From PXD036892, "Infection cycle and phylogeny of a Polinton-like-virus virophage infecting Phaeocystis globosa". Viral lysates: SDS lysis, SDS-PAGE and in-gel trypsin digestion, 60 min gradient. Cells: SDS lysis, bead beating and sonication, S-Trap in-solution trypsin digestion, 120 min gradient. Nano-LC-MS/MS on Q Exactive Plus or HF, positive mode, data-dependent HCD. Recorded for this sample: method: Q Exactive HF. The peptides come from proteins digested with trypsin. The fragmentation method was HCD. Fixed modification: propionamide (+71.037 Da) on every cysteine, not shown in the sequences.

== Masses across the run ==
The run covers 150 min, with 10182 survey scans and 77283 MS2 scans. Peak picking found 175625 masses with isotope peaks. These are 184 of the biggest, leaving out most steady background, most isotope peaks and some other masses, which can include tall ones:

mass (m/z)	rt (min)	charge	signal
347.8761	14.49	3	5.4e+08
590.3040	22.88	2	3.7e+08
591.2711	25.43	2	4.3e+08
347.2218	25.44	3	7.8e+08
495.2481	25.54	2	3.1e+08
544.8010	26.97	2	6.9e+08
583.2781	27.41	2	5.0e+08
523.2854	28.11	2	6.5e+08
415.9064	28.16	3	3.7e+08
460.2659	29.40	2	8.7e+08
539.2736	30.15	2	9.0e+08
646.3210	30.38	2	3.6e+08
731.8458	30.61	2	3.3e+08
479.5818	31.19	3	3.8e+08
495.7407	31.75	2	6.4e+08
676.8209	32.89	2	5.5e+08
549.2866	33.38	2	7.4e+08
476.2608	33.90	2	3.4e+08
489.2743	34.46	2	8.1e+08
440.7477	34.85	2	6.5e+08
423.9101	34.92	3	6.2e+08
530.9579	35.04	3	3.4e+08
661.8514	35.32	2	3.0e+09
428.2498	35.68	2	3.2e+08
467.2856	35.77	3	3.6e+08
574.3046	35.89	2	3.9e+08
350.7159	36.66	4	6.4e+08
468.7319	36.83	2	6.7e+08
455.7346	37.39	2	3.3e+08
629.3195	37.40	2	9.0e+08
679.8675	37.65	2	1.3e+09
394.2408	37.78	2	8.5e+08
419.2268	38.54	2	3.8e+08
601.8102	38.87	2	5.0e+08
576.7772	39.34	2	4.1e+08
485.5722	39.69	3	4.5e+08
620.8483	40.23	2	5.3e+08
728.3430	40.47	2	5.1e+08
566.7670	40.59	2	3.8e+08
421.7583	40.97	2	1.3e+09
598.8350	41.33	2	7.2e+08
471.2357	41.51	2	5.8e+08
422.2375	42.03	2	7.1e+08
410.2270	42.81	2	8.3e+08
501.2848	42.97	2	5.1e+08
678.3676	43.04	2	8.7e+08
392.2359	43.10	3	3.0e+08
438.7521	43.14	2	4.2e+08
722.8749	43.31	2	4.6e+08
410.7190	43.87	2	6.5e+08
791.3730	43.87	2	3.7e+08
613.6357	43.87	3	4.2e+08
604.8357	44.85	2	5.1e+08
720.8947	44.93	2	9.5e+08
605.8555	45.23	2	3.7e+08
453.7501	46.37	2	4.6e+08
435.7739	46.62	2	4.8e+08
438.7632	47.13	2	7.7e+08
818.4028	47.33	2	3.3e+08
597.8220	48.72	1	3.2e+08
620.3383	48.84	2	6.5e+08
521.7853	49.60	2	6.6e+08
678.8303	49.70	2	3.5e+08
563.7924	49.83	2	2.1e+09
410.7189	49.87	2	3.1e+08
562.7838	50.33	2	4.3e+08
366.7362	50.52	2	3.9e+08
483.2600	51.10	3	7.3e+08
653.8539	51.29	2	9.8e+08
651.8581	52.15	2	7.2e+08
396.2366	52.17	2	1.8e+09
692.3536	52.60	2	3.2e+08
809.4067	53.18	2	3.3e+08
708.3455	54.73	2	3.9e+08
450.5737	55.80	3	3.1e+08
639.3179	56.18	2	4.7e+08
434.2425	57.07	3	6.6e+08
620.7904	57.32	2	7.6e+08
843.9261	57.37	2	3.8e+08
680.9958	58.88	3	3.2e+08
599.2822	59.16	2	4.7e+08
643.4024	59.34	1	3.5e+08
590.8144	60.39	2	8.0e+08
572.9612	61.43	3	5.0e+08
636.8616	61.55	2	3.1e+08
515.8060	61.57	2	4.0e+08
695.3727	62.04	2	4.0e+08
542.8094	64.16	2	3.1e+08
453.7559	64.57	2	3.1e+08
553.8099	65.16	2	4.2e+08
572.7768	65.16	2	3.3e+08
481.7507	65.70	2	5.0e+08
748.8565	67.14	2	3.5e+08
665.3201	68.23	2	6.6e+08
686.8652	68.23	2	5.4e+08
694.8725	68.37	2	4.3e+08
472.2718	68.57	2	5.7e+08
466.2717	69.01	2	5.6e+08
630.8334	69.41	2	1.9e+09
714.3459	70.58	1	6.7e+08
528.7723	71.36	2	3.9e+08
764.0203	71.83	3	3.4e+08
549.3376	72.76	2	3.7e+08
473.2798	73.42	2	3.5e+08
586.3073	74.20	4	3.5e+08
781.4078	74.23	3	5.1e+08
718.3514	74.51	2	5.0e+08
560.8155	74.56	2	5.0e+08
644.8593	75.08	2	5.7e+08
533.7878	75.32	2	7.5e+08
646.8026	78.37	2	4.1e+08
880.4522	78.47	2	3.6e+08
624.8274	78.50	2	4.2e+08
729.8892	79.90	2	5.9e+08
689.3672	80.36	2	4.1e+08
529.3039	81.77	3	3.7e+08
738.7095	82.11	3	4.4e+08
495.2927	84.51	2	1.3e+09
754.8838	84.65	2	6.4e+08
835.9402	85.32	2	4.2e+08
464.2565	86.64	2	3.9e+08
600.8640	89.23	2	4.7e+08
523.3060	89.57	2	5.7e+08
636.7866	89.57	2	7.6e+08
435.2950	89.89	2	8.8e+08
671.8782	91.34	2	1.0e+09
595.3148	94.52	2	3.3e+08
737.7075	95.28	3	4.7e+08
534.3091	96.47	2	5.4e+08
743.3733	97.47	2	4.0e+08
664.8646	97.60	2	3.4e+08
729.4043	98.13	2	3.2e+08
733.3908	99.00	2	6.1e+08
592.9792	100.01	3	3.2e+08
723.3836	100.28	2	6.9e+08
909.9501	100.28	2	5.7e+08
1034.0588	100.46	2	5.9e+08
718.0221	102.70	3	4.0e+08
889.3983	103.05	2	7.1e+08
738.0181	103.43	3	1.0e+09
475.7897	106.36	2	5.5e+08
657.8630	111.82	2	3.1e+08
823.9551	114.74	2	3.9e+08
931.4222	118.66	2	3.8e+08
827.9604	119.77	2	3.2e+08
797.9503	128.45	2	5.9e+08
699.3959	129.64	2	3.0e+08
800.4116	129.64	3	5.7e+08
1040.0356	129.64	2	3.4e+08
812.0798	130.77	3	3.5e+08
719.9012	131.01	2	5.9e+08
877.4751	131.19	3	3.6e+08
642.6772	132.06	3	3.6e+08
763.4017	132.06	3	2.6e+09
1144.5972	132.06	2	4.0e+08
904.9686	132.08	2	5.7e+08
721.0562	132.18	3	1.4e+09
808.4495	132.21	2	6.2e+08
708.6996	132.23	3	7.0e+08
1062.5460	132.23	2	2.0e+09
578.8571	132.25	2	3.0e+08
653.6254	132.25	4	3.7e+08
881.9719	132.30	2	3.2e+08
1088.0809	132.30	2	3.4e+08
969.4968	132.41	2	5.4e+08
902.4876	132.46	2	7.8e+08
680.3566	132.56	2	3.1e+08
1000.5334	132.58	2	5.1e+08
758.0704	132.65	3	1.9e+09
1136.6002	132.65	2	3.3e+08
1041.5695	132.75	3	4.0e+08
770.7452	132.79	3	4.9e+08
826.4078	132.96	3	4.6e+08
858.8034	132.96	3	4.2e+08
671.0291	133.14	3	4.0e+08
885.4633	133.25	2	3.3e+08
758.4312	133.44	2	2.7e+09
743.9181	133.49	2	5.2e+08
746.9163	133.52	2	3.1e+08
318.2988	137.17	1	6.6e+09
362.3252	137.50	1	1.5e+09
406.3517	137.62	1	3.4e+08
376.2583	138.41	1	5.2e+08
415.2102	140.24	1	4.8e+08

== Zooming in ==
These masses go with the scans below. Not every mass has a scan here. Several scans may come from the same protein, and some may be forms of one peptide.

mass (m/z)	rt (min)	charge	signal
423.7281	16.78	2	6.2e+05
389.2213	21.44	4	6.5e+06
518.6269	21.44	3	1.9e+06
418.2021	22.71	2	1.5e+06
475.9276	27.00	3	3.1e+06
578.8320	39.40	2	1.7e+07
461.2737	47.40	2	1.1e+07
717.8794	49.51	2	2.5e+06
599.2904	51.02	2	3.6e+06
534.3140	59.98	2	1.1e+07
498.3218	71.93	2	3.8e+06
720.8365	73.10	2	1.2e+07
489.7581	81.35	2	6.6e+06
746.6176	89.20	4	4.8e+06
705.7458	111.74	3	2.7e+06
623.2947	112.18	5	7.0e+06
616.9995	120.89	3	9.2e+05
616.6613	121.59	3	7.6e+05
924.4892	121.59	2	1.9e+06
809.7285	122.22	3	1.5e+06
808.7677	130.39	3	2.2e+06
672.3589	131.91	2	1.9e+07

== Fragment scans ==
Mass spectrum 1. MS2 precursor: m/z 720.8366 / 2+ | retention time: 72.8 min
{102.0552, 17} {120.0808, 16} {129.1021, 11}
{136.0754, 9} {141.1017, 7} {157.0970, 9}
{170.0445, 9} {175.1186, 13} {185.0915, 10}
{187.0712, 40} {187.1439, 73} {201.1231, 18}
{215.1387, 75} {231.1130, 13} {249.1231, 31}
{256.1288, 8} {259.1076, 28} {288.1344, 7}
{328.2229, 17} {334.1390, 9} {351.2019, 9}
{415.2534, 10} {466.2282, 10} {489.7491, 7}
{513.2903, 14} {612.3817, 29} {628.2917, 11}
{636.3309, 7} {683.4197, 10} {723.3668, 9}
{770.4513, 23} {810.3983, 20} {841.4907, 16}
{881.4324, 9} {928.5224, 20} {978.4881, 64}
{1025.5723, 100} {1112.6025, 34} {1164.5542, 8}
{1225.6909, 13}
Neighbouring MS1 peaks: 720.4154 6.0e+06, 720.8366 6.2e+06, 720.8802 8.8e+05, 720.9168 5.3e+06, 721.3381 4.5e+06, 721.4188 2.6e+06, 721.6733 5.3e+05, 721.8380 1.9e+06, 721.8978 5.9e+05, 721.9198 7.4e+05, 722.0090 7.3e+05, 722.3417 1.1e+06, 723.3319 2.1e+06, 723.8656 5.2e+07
Fragment annotation: 351.2019 y3 +FGK; 466.2282 y4 +D; 636.3309 y6 +GI; 723.3668 y7 +S; 810.3983 y8 +S; 881.4324 y9 +A; 978.4881 y10 +P; 489.7491 y10 2+; 1164.5542 y12 +GE; 334.1390 b3 +EFG; 129.1021 y1-H2O; 259.1076 b2-H2O; 102.0552 a1; 249.1231 a2; 256.1288 internal PAS; 120.0808 Imm-F
Interpretation: EFGEPASSGIDFGK - 99%
Protein: RNA helicase (PANT1444_LOCUS19039, A0A7S0NDV5, Phaeocystis antarctica)

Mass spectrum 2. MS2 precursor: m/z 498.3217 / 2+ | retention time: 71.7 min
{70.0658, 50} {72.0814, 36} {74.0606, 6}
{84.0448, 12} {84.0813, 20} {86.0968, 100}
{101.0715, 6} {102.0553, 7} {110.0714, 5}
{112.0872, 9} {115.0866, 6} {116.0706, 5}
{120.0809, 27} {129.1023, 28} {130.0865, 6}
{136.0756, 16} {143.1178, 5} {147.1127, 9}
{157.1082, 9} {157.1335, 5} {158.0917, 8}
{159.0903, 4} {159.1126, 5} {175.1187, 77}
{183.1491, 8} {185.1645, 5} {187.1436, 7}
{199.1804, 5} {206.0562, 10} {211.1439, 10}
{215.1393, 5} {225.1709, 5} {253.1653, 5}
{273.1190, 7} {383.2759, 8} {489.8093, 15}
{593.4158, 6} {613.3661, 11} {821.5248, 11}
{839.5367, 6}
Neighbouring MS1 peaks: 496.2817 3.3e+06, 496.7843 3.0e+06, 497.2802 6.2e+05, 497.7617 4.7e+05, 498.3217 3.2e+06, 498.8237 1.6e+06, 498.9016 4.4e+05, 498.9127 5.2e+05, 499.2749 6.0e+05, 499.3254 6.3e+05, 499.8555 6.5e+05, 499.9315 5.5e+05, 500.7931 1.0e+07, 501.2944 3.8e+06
Fragment annotation: -
Interpretation: no confident match

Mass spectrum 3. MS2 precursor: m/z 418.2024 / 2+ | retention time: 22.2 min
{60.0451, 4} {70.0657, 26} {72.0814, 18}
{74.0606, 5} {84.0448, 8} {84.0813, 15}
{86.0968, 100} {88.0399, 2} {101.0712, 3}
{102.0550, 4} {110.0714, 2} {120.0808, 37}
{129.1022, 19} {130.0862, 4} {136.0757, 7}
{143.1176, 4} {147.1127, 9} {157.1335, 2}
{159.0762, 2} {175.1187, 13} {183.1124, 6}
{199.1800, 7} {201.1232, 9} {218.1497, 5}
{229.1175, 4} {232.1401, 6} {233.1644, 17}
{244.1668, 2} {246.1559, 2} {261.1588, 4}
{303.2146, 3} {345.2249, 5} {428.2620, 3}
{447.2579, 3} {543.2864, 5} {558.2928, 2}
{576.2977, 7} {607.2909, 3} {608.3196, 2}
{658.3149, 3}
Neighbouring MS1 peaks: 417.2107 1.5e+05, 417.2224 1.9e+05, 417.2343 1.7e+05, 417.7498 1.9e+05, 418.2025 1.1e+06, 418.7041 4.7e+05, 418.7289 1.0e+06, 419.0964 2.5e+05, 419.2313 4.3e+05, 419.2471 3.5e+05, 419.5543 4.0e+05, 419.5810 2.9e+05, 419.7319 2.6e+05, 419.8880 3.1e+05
Fragment annotation: 175.1187 y1 +R; 232.1401 y2 +G; 345.2249 y3 +I; 607.2909 y5 +DM[Oxidation]; 229.1175 b2 +LD; 428.2620 y4-CH4SO; 543.2864 y5-CH4SO; 658.3149 y6-CH4SO; 201.1232 a2; 86.0968 Imm-L/I; 88.0399 Imm-D
Interpretation: LDDM[Oxidation]IGR - 99%
Protein: RNA helicase (PANT1444_LOCUS19039, A0A7S0NDV5, Phaeocystis antarctica)

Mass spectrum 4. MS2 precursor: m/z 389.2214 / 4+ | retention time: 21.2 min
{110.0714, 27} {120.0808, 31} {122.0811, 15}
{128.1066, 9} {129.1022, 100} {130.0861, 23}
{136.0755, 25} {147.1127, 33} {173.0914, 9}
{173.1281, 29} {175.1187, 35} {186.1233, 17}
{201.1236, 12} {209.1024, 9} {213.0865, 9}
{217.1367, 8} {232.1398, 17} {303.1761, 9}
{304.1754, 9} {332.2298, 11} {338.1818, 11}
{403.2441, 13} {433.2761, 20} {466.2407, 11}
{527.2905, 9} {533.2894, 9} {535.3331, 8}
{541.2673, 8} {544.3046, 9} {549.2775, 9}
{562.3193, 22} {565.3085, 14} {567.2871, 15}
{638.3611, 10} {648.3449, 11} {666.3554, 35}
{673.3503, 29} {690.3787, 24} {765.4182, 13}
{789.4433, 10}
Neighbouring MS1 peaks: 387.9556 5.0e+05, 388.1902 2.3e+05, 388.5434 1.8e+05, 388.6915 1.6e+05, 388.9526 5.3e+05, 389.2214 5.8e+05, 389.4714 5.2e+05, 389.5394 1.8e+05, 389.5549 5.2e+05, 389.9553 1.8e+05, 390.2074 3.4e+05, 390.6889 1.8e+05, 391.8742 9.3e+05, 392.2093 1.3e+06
Fragment annotation: 147.1127 y1 +K; 332.2298 y3 +GK; 433.2761 y4 +T; 562.3193 y5 +E; 690.3787 y6 +Q; 789.4433 y7 +V; 201.1236 b2 +VT; 666.3554 b7; 765.4182 b8 +V; 129.1022 y1-H2O; 130.0861 y1-NH3; 544.3046 y5-H2O; 673.3503 y6-NH3; 648.3449 b7-H2O; 173.1281 a2; 638.3611 a7; 173.0914 internal AT; 186.1233 internal GK; 209.1024 internal HA; 338.1818 internal TVH; 110.0714 Imm-H
Interpretation: VTVHATGVVQETGKK - 99%
Protein: peptidylprolyl isomerase (PANT1444_LOCUS9136, A0A7S0HK47, Phaeocystis antarctica)

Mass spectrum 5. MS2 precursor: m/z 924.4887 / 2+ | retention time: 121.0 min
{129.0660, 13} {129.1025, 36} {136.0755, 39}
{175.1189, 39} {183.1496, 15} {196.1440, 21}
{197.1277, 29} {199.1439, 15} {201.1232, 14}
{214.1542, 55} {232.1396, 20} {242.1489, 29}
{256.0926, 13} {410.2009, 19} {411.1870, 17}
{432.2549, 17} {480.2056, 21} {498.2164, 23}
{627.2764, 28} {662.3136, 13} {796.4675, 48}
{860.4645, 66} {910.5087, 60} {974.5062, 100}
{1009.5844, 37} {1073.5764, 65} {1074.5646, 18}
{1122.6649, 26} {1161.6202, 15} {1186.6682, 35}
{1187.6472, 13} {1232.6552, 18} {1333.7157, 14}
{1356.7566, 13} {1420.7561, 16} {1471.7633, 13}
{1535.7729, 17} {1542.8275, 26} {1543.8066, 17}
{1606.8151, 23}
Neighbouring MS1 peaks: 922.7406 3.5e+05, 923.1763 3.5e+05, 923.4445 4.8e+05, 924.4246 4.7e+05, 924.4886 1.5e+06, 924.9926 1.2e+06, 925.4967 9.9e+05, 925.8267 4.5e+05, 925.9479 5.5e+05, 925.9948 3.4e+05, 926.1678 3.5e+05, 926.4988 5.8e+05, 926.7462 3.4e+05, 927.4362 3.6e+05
Fragment annotation: 175.1189 y1 +R; 232.1396 y2 +G; 432.2549 y4 +TV; 860.4645 y8; 974.5062 y9 +N; 1073.5764 y10 +V; 1186.6682 y11 +L; 1333.7157 y12 +F; 1420.7561 y13 +S; 1535.7729 y14 +D; 1606.8151 y15 +A; 242.1489 b2 +QI; 662.3136 b6; 796.4675 y8-CH4SO; 910.5087 y9-CH4SO; 1122.6649 y11-CH4SO; 1356.7566 y13-CH4SO; 1542.8275 y15-CH4SO; 410.2009 b4-H2O; 411.1870 b4-NH3; 498.2164 b5-NH3; 214.1542 a2; 201.1232 internal TV
Interpretation: QIADSFLVNPAM[Oxidation]LTVGR - 99%
Protein: RNA helicase (PANT1444_LOCUS19059, A0A7S0NDT3, Phaeocystis antarctica)

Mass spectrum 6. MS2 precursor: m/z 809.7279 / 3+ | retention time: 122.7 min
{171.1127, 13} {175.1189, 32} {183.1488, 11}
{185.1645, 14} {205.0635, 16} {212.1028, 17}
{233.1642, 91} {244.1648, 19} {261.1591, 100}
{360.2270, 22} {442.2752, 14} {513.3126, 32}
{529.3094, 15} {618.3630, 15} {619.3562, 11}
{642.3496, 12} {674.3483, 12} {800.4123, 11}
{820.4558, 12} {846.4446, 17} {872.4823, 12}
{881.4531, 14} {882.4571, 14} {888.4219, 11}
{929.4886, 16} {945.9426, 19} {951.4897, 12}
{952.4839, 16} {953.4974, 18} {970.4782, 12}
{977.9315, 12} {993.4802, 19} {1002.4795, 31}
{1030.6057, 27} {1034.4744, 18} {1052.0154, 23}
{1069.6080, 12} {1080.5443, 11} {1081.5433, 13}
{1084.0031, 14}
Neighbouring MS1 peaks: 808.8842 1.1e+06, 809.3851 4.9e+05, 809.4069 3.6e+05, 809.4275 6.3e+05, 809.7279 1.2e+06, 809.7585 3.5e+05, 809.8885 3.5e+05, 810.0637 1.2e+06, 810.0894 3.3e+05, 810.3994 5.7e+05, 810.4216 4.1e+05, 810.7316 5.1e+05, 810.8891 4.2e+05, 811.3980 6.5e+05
Fragment annotation: 175.1189 y1 +R; 513.3126 y4 +PQI; 642.3496 y5 +E; 846.4446 y7 +GF; 993.4802 y8 +M[Oxidation]; 977.9315 y16 2+; 1034.4744 y17 2+ +L; 1084.0031 y18 2+ +V; 261.1591 b2 +FL; 360.2270 b3 +V; 1002.4795 y17-CH4SO 2+; 1052.0154 y18-CH4SO 2+; 233.1642 a2; 205.0635 internal M[Oxidation]G
Interpretation: FLVLDEADRM[Oxidation]LDM[Oxidation]GFEPQIR - 90%
Protein: RNA helicase (PANT1444_LOCUS19039, A0A7S0NDV5, Phaeocystis antarctica)

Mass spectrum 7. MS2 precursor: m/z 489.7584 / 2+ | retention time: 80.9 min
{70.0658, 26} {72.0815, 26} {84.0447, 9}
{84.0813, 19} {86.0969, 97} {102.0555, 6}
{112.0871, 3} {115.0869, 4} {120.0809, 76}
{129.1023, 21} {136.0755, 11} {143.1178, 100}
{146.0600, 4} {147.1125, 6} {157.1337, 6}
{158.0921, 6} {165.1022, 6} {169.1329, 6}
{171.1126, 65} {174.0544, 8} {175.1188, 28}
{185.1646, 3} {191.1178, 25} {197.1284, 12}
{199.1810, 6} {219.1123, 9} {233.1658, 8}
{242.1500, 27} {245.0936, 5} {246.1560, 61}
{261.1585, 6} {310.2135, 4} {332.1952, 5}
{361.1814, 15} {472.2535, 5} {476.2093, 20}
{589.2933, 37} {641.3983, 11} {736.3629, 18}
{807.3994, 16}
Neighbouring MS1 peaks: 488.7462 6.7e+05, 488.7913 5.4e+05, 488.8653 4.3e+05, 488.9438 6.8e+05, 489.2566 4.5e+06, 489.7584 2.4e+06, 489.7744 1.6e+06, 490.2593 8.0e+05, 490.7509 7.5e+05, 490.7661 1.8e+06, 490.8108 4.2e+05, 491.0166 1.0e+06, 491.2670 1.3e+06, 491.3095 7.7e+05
Fragment annotation: -
Interpretation: not identified

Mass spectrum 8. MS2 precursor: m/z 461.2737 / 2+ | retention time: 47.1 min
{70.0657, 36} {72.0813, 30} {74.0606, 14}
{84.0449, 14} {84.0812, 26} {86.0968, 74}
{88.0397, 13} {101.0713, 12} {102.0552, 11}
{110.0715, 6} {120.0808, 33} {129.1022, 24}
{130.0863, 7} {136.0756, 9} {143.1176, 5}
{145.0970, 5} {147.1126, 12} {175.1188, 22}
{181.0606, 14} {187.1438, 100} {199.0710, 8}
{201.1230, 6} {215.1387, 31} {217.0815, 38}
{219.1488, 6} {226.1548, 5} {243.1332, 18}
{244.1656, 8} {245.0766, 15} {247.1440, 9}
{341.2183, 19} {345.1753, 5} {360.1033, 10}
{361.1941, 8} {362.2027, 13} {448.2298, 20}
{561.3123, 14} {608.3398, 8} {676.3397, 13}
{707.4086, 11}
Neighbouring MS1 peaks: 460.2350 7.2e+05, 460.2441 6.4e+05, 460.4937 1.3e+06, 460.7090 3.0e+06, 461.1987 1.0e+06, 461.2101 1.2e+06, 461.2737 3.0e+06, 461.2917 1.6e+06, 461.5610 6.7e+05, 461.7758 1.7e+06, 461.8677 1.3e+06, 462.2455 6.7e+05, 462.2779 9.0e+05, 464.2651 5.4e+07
Fragment annotation: 147.1126 y1 +K; 362.2027 y3 +NT; 608.3398 y5 +FV; 707.4086 y6 +V; 215.1387 b2 +TI; 129.1022 y1-H2O; 130.0863 y1-NH3; 345.1753 y3-NH3; 74.0606 a1; 187.1438 a2; 219.1488 internal VF-CO; 247.1440 internal VF; 72.0813 Imm-V; 84.0812 Imm-K-NH3; 86.0968 Imm-L/I; 120.0808 Imm-F
Interpretation: TIVFVNTK - 95%
Protein: RNA helicase (PANT1444_LOCUS19039, A0A7S0NDV5, Phaeocystis antarctica)

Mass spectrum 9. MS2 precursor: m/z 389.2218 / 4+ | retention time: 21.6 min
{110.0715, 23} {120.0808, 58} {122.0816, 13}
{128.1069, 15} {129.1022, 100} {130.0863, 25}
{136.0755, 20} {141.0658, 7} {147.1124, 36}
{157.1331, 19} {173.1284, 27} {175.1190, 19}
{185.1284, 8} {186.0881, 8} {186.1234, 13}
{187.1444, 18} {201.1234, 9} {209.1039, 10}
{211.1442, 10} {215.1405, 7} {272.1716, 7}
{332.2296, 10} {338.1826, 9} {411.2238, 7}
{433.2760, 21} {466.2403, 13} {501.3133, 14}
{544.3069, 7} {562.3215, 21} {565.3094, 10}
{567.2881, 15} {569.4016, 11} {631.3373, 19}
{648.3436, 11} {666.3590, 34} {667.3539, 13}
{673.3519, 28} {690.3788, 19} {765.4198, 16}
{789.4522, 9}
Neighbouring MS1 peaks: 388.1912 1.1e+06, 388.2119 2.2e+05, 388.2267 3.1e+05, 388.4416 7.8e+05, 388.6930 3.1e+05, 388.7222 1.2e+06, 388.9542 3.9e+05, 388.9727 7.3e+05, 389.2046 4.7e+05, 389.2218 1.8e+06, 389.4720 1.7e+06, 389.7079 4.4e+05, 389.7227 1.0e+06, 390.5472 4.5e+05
Same precursor as scan 4 and at about the same time. Recurring here: that scan's b7, b8, y1, y3, y4, y5, y6 and y7.
Fragment annotation: 147.1124 y1 +K; 332.2296 y3 +GK; 433.2760 y4 +T; 562.3215 y5 +E; 690.3788 y6 +Q; 789.4522 y7 +V; 201.1234 b2 +VT; 666.3590 b7; 765.4198 b8 +V; 129.1022 y1-H2O; 130.0863 y1-NH3; 544.3069 y5-H2O; 673.3519 y6-NH3; 648.3436 b7-H2O; 631.3373 b13-H2O 2+; 173.1284 a2; 186.1234 internal GK; 209.1039 internal HA; 338.1826 internal TVH; 110.0715 Imm-H
Interpretation: VTVHATGVVQETGKK - 99%
Protein: peptidylprolyl isomerase (PANT1444_LOCUS9136, A0A7S0HK47, Phaeocystis antarctica)

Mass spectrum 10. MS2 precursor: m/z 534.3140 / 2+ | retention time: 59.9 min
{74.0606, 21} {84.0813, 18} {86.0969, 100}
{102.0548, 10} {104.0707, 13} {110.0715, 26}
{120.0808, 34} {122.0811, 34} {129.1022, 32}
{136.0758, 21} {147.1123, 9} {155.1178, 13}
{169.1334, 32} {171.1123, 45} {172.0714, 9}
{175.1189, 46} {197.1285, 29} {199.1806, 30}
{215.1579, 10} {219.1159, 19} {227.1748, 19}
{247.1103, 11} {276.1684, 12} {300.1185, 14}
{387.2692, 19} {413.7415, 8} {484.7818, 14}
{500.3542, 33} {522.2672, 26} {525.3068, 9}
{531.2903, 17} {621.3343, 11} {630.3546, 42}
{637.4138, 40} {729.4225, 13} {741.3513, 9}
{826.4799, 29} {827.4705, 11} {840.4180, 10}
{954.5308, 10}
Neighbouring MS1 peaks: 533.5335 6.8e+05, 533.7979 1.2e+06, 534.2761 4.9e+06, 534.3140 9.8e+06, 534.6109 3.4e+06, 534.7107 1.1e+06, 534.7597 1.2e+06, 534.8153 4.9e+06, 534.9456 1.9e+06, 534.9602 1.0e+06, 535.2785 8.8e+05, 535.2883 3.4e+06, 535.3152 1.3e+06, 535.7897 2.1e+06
Fragment annotation: 175.1189 y1 +R; 531.2903 y4 +QLD; 630.3546 y5 +V; 729.4225 y6 +V; 826.4799 y7 +P; 413.7415 y7 2+; 954.5308 y9 +GA; 171.1123 b2 +LG; 525.3068 precursor-H2O 2+; 86.0969 Imm-L/I
Interpretation: LGAPVVQLDR - 99%
Protein: RNA helicase (PANT1444_LOCUS2883, A0A7S0E2E3, Phaeocystis antarctica)

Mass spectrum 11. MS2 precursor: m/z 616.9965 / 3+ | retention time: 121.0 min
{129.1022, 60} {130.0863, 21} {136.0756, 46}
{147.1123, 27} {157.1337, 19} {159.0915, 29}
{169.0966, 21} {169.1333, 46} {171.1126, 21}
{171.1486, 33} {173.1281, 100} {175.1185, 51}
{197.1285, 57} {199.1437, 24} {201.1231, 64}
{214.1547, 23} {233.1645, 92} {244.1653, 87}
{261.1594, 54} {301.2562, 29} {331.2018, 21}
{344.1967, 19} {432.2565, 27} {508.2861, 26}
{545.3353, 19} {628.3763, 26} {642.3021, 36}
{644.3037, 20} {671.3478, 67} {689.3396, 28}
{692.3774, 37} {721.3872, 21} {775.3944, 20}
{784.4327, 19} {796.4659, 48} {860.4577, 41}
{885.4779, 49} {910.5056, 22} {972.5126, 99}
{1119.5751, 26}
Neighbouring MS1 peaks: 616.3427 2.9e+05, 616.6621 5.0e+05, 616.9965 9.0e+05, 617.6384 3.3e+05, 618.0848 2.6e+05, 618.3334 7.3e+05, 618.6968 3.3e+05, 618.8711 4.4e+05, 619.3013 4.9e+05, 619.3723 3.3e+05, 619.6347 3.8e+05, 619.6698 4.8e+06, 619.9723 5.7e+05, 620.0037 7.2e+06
Fragment annotation: 175.1185 y1 +R; 432.2565 y4 +TVG; 545.3353 y5 +L; 692.3774 y6 +M[Oxidation]; 860.4577 y8 +PA; 775.3944 b7; 628.3763 y6-CH4SO; 796.4659 y8-CH4SO; 910.5056 y9-CH4SO; 644.3037 b6-H2O; 214.1547 a2
Interpretation: QIADSFLVNPAM[Oxidation]LTVGR picked at isotope +1 - 90%
Protein: RNA helicase (PANT1444_LOCUS19059, A0A7S0NDT3, Phaeocystis antarctica)

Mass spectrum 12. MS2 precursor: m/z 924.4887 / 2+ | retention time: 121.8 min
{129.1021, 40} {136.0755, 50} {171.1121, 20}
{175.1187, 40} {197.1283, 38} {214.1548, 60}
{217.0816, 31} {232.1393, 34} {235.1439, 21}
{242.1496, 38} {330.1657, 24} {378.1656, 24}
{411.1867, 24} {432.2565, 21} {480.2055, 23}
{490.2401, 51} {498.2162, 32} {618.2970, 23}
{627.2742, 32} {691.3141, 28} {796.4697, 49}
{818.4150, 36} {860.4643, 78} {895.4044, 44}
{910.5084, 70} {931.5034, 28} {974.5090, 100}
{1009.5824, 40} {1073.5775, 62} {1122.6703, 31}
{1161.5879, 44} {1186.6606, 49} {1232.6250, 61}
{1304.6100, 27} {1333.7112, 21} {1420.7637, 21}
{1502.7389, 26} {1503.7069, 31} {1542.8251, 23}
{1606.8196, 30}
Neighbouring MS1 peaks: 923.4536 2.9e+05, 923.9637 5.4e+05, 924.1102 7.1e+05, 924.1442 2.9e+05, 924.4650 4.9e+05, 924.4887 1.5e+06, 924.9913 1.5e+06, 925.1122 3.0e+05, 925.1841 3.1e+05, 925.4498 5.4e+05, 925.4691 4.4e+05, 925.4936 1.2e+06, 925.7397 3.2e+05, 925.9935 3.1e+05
Same precursor as scan 5. Recurring here: that scan's y2, y4, y8, y9, y10, y11, y13 and y15.
Fragment annotation: 175.1187 y1 +R; 232.1393 y2 +G; 432.2565 y4 +TV; 860.4643 y8; 974.5090 y9 +N; 1073.5775 y10 +V; 1186.6606 y11 +L; 1420.7637 y13 +SF; 1606.8196 y15 +AD; 242.1496 b2 +QI; 796.4697 y8-CH4SO; 910.5084 y9-CH4SO; 1009.5824 y10-CH4SO; 1542.8251 y15-CH4SO; 411.1867 b4-NH3; 498.2162 b5-NH3; 214.1548 a2
Interpretation: QIADSFLVNPAM[Oxidation]LTVGR - 99%
Protein: RNA helicase (PANT1444_LOCUS19059, A0A7S0NDT3, Phaeocystis antarctica)

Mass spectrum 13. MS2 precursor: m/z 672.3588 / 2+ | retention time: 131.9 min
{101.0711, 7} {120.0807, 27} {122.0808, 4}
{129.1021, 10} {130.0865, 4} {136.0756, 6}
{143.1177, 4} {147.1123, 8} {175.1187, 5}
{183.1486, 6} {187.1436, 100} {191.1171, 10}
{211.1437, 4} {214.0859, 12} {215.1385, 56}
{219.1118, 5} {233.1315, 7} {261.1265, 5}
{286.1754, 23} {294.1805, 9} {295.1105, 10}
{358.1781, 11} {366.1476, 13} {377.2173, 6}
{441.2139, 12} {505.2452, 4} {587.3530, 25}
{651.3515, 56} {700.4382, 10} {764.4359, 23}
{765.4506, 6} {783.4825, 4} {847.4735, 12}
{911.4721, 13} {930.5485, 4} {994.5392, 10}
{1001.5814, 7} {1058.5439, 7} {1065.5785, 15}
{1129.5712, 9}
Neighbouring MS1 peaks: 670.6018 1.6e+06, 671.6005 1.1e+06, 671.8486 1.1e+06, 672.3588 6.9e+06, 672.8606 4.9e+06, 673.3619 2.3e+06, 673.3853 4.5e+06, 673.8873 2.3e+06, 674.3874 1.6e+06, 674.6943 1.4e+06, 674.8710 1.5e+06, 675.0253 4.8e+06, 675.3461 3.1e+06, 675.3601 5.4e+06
Fragment annotation: 147.1123 y1 +K; 441.2139 y3 +MY; 651.3515 y5 +PI; 764.4359 y6 +L; 911.4721 y7 +M[Oxidation]; 1058.5439 y8 +F; 1129.5712 y9 +A; 215.1385 b2 +TL; 286.1754 b3 +A; 129.1021 y1-H2O; 130.0865 y1-NH3; 847.4735 y7-CH4SO; 994.5392 y8-CH4SO; 1065.5785 y9-CH4SO; 187.1436 a2; 183.1486 internal LP-CO; 191.1171 internal AF-CO; 211.1437 internal LP; 219.1118 internal AF; 233.1315 internal M[Oxidation]L-CO; 261.1265 internal M[Oxidation]L; 295.1105 internal FM[Oxidation]; 358.1781 internal M[Oxidation]LP; 366.1476 internal AFM[Oxidation]; 505.2452 internal FM[Oxidation]LP; 120.0807 Imm-F; 136.0756 Imm-Y
Interpretation: TLAFM[Oxidation]LPIMYK - 99%
Protein: RNA helicase (PANT1444_LOCUS19039, A0A7S0NDV5, Phaeocystis antarctica)

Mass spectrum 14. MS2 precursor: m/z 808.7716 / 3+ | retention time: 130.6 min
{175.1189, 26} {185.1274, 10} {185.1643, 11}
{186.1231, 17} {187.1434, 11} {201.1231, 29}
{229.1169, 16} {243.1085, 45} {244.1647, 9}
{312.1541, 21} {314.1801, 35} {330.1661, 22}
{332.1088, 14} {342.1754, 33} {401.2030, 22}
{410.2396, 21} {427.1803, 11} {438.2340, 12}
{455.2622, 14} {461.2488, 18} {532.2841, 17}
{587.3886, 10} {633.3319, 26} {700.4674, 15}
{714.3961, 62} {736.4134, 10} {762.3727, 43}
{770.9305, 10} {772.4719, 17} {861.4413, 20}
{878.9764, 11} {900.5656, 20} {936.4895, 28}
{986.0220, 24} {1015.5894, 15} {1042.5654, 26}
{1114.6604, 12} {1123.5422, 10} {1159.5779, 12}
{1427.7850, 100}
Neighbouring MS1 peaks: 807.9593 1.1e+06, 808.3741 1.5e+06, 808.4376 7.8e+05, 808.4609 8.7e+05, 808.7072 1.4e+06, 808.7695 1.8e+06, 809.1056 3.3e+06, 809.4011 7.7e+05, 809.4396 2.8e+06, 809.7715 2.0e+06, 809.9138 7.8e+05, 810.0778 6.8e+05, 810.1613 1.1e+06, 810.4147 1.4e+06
Fragment annotation: 175.1189 y1 +R; 587.3886 y5; 700.4674 y6 +L; 185.1274 b2 +IA
Interpretation: IATTDKFQGQQNDYILLSLVR picked at isotope +1 - 60%
Protein: RNA helicase (PANT1444_LOCUS2883, A0A7S0E2E3, Phaeocystis antarctica), if the peptide is right

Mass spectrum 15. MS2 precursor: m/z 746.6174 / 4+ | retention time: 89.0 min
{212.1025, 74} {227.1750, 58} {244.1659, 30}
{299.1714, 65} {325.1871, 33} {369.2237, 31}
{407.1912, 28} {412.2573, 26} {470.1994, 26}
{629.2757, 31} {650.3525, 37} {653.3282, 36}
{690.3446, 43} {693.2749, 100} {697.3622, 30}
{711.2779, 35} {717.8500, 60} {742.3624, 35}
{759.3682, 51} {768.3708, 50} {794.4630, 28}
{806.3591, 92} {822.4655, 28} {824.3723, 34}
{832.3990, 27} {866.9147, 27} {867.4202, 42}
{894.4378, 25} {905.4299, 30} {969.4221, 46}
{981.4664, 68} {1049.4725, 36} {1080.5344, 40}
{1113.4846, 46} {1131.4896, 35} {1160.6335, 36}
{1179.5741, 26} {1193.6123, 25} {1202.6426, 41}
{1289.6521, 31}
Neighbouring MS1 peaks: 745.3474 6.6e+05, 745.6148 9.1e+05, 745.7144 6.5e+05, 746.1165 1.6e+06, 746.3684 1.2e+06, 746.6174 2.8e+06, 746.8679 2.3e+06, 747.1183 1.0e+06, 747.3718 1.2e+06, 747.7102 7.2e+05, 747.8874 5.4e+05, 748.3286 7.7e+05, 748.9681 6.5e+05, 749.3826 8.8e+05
Fragment annotation: -
Interpretation: none found

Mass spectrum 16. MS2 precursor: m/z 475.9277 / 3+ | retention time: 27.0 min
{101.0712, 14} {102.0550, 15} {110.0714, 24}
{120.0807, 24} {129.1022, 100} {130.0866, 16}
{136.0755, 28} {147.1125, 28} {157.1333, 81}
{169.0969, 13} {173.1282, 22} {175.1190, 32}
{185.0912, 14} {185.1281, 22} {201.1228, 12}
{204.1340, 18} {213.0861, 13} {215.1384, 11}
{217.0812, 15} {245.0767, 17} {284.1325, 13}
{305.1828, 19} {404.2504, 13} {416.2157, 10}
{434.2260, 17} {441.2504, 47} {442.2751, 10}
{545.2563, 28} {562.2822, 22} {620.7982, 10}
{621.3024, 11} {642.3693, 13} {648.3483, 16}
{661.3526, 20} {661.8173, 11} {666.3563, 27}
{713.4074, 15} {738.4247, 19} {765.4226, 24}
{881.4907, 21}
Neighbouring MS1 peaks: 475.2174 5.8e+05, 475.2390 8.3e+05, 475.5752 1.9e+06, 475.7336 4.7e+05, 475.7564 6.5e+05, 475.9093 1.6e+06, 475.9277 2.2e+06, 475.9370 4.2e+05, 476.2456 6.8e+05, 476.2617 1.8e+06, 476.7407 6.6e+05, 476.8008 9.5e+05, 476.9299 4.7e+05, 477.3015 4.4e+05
Against scan 4, the neutral mass is about 128.10 Da lighter. The peaks in common include that scan's b2, b7, b8 and y1. Shifted by that mass: scan 4's y3 to 204.1340 (y2 here), y4 to 305.1828 (y3 here), y5 to 434.2260 (y4 here), y6 to 562.2822 (y5 here), y7 to 661.3526 (y6 here).
Fragment annotation: 147.1125 y1 +K; 204.1340 y2 +G; 305.1828 y3 +T; 434.2260 y4 +E; 562.2822 y5 +Q; 661.3526 y6 +V; 201.1228 b2 +VT; 666.3563 b7; 765.4226 b8 +V; 129.1022 y1-H2O; 130.0866 y1-NH3; 416.2157 y4-H2O; 545.2563 y5-NH3; 648.3483 b7-H2O; 173.1282 a2; 101.0712 Imm-Q; 102.0550 Imm-E; 110.0714 Imm-H
Interpretation: VTVHATGVVQETGK - 99%
Protein: peptidylprolyl isomerase (PANT1444_LOCUS9136, A0A7S0HK47, Phaeocystis antarctica)

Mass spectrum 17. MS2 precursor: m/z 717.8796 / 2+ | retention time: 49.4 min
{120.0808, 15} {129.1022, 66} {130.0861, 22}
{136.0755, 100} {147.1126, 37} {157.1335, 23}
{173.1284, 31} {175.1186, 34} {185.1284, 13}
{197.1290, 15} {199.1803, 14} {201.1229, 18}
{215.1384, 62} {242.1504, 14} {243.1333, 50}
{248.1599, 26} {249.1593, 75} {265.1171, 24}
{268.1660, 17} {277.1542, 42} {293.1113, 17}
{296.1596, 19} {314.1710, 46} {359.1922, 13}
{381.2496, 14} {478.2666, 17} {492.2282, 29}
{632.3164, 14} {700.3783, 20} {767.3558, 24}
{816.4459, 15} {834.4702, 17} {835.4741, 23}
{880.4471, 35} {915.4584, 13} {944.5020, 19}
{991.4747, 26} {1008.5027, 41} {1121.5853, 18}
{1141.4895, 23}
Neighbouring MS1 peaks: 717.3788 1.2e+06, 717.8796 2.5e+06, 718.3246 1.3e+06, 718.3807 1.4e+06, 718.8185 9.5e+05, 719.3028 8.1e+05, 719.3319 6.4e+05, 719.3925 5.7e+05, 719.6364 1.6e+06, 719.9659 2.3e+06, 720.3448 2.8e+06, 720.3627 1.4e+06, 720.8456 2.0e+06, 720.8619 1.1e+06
Fragment annotation: 147.1126 y1 +K; 767.3558 y6; 880.4471 y7 +I; 1008.5027 y8 +Q; 1121.5853 y9 +I; 243.1333 b2 +EL; 314.1710 b3 +A; 129.1022 y1-H2O; 130.0861 y1-NH3; 816.4459 y7-CH4SO; 944.5020 y8-CH4SO; 991.4747 y8-NH3; 296.1596 b3-H2O; 215.1384 a2; 359.1922 internal ETK
Interpretation: ELAIQIM[Oxidation]DETKK - 99%
Protein: RNA helicase (PANT1444_LOCUS19039, A0A7S0NDV5, Phaeocystis antarctica)

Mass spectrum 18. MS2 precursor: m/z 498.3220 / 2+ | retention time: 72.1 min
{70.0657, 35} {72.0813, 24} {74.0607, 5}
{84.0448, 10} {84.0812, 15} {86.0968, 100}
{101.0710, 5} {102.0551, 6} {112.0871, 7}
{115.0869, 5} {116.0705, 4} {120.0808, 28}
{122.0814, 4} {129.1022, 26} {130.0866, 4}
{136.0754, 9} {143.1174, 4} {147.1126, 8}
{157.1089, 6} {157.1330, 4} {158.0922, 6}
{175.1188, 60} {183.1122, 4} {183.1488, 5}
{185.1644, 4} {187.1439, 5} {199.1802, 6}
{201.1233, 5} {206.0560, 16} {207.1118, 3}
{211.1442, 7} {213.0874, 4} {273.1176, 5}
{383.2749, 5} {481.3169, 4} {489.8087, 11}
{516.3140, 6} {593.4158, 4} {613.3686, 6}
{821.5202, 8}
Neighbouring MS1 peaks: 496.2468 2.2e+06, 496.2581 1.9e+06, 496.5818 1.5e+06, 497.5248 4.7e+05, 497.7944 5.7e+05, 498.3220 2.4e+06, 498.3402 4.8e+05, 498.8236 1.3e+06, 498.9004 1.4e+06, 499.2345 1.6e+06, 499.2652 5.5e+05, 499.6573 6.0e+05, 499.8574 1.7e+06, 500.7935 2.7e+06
Fragment annotation: -
Interpretation: no reliable match

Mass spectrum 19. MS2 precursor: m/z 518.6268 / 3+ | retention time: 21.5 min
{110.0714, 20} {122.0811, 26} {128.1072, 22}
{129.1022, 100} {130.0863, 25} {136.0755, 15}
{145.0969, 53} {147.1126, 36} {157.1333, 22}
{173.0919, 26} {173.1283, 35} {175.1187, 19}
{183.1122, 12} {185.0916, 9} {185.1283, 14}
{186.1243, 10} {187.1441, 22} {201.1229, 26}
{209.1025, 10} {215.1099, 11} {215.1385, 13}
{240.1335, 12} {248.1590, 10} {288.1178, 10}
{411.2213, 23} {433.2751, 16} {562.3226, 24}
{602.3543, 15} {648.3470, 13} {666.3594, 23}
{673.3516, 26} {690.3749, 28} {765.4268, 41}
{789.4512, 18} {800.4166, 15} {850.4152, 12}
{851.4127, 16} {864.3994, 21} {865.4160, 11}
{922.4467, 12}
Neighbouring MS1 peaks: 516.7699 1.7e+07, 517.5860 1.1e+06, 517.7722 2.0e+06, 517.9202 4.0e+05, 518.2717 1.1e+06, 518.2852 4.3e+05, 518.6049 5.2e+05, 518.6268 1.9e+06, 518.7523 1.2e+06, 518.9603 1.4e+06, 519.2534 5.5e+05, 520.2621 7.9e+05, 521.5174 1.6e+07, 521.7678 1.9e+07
The same neutral mass as scan 9, at another charge and at about the same time. Recurring here: that scan's b2, b7, b8, y1, y4, y5, y6 and y7.
Fragment annotation: 147.1126 y1 +K; 433.2751 y4 +TGK; 562.3226 y5 +E; 690.3749 y6 +Q; 789.4512 y7 +V; 201.1229 b2 +VT; 666.3594 b7; 765.4268 b8 +V; 129.1022 y1-H2O; 130.0863 y1-NH3; 673.3516 y6-NH3; 183.1122 b2-H2O; 648.3470 b7-H2O; 173.1283 a2; 288.1178 internal ETG; 110.0714 Imm-H
Interpretation: VTVHATGVVQETGKK - 99%
Protein: peptidylprolyl isomerase (PANT1444_LOCUS9136, A0A7S0HK47, Phaeocystis antarctica)

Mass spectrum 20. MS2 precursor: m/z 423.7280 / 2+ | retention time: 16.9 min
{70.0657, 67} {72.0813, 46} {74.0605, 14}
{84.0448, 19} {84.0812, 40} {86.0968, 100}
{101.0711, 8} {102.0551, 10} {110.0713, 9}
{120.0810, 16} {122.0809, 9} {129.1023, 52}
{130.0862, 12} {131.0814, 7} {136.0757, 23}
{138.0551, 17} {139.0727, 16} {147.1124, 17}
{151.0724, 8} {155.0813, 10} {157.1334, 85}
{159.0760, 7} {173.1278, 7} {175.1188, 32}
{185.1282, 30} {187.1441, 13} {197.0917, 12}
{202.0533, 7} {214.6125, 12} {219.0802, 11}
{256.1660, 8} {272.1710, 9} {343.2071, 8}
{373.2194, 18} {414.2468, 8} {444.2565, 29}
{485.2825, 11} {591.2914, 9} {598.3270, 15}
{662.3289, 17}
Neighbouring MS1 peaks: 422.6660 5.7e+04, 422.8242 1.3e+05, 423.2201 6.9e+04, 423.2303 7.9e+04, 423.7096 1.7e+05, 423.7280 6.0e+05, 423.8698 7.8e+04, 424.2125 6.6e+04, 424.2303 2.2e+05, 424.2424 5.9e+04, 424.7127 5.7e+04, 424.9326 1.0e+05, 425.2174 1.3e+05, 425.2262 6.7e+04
Fragment annotation: 175.1188 y1 +R; 373.2194 y3 +PT; 444.2565 y4 +A; 591.2914 y5 +M[Oxidation]; 662.3289 y6 +A; 185.1282 b2 +AL; 256.1660 b3 +A; 598.3270 y6-CH4SO; 157.1334 a2; 219.0802 internal AM[Oxidation]; 70.0657 Imm-P; 74.0605 Imm-T; 86.0968 Imm-L/I
Interpretation: ALAM[Oxidation]APTR - 75%
Protein: RNA helicase (PANT1444_LOCUS19039, A0A7S0NDV5, Phaeocystis antarctica), if the peptide is right

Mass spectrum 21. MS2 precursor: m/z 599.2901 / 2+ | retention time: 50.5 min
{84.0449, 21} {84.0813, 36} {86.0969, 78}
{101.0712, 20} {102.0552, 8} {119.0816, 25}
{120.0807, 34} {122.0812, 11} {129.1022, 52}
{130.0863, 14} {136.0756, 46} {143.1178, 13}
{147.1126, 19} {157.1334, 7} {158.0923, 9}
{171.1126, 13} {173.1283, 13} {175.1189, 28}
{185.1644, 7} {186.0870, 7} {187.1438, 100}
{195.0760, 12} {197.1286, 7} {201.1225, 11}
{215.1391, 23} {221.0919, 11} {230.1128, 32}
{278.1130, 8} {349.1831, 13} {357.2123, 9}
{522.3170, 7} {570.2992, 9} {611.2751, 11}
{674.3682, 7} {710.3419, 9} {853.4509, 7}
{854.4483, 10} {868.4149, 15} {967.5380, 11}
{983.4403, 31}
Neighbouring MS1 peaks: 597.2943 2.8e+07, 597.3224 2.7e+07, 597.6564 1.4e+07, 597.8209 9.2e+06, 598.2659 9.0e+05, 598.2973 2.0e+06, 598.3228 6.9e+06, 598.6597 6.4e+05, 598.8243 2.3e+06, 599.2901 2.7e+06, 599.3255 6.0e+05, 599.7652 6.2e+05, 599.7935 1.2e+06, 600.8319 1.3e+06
Fragment annotation: 175.1189 y1 +R; 349.1831 y3 +SS; 611.2751 y5 +FD; 710.3419 y6 +V; 868.4149 y8 +GT; 983.4403 y9 +D; 215.1391 b2 +TI; 158.0923 y1-NH3; 197.1286 b2-H2O; 187.1438 a2; 173.1283 internal TV-CO; 201.1225 internal TV; 86.0969 Imm-L/I; 120.0807 Imm-F
Interpretation: TIDGTVFDSSR - 99%
Protein: peptidylprolyl isomerase (PANT1444_LOCUS13682, A0A7S0HTQ4, Phaeocystis antarctica)

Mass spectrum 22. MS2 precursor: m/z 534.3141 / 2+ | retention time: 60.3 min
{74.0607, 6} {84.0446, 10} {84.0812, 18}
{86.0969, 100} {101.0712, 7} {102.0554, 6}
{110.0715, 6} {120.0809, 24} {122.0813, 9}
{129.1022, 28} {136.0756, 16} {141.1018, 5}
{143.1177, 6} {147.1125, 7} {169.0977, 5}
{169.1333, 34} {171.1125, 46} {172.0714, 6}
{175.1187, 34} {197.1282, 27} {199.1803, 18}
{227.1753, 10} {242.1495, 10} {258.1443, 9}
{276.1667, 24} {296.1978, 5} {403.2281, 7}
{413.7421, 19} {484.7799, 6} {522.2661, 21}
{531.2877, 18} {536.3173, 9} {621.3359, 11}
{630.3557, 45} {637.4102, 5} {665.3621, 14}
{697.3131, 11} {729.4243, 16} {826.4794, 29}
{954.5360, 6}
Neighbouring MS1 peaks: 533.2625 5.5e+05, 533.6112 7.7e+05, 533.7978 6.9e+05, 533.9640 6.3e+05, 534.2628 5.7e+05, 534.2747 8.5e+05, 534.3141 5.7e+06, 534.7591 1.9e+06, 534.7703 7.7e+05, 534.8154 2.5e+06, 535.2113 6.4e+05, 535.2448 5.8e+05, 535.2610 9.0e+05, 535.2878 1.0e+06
Same precursor as scan 10 and at about the same time. Recurring here: scan 10's b2, y1, y4, y5, y6, y7, y7 2+ and y9.
Fragment annotation: 175.1187 y1 +R; 403.2281 y3 +LD; 531.2877 y4 +Q; 630.3557 y5 +V; 729.4243 y6 +V; 826.4794 y7 +P; 413.7421 y7 2+; 954.5360 y9 +GA; 171.1125 b2 +LG; 242.1495 b3 +A; 143.1177 a2; 141.1018 internal AP-CO; 169.0977 internal AP; 169.1333 internal PV-CO; 197.1282 internal PV; 296.1978 internal PVV; 84.0446 Imm-Q-NH3; 86.0969 Imm-L/I; 101.0712 Imm-Q
Interpretation: LGAPVVQLDR - 99%
Protein: RNA helicase (PANT1444_LOCUS2883, A0A7S0E2E3, Phaeocystis antarctica)

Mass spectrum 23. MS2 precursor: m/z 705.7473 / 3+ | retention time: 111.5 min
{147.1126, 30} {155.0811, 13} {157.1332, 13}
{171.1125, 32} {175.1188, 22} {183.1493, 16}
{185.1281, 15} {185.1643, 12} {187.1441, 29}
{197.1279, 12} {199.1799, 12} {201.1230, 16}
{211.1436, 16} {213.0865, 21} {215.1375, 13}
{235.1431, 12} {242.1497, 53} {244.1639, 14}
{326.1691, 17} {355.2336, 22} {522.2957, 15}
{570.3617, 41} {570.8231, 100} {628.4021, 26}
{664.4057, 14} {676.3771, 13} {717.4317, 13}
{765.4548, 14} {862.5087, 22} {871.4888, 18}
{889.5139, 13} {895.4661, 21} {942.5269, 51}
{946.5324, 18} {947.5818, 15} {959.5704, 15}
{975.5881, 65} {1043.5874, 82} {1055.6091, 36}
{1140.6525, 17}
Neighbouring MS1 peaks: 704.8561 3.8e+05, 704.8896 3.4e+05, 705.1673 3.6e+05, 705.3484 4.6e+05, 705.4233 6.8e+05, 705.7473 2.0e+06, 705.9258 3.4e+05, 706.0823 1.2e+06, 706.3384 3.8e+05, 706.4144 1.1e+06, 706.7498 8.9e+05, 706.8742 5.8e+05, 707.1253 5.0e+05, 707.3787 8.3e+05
Fragment annotation: -
Interpretation: no confident match

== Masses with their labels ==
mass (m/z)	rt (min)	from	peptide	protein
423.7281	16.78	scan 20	ALAM[Oxidation]APTR (uncertain)	RNA helicase (A0A7S0NDV5), if the peptide is right
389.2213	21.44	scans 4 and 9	VTVHATGVVQETGKK	peptidylprolyl isomerase (A0A7S0HK47)
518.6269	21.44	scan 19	VTVHATGVVQETGKK	peptidylprolyl isomerase (A0A7S0HK47)
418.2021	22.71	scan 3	LDDM[Oxidation]IGR	RNA helicase (A0A7S0NDV5)
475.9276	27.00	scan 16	VTVHATGVVQETGK	peptidylprolyl isomerase (A0A7S0HK47)
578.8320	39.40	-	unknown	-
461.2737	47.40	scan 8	TIVFVNTK	RNA helicase (A0A7S0NDV5)
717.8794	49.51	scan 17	ELAIQIM[Oxidation]DETKK	RNA helicase (A0A7S0NDV5)
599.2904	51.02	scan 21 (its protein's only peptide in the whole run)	TIDGTVFDSSR	peptidylprolyl isomerase (A0A7S0HTQ4) (rests on one peptide)
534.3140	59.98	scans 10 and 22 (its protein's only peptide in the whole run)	LGAPVVQLDR	RNA helicase (A0A7S0E2E3) (rests on one peptide)
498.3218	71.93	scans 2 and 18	unknown	-
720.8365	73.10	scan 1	EFGEPASSGIDFGK	RNA helicase (A0A7S0NDV5)
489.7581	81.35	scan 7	unknown	-
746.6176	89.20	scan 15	unknown	-
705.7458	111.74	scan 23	unknown	-
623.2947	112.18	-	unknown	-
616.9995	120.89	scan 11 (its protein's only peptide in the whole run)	QIADSFLVNPAM[Oxidation]LTVGR picked at isotope +1	RNA helicase (A0A7S0NDT3) (rests on one peptide)
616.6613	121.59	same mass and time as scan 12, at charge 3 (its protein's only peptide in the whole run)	QIADSFLVNPAM[Oxidation]LTVGR	RNA helicase (A0A7S0NDT3) (rests on one peptide)
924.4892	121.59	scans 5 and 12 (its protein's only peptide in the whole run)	QIADSFLVNPAM[Oxidation]LTVGR	RNA helicase (A0A7S0NDT3) (rests on one peptide)
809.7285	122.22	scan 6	FLVLDEADRM[Oxidation]LDM[Oxidation]GFEPQIR	RNA helicase (A0A7S0NDV5)
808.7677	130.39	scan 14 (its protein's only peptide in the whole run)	IATTDKFQGQQNDYILLSLVR picked at isotope +1 (uncertain)	RNA helicase (A0A7S0E2E3), if the peptide is right (rests on one peptide)
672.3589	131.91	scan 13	TLAFM[Oxidation]LPIMYK	RNA helicase (A0A7S0NDV5)

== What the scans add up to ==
- Scans 1, 3, 6, 8, 13 and 17: 6 peptides of RNA helicase (PANT1444_LOCUS19039, A0A7S0NDV5, Phaeocystis antarctica). These scans cover residues 37-50, 126-136, 167-178, 217-223, 233-252 and 332-339 of its 535 residues. Scan 20 may belong here too.
- Scans 4, 9, 16 and 19: 2 peptides of peptidylprolyl isomerase (PANT1444_LOCUS9136, A0A7S0HK47, Phaeocystis antarctica). These scans cover residues 30-44 of its 118 residues.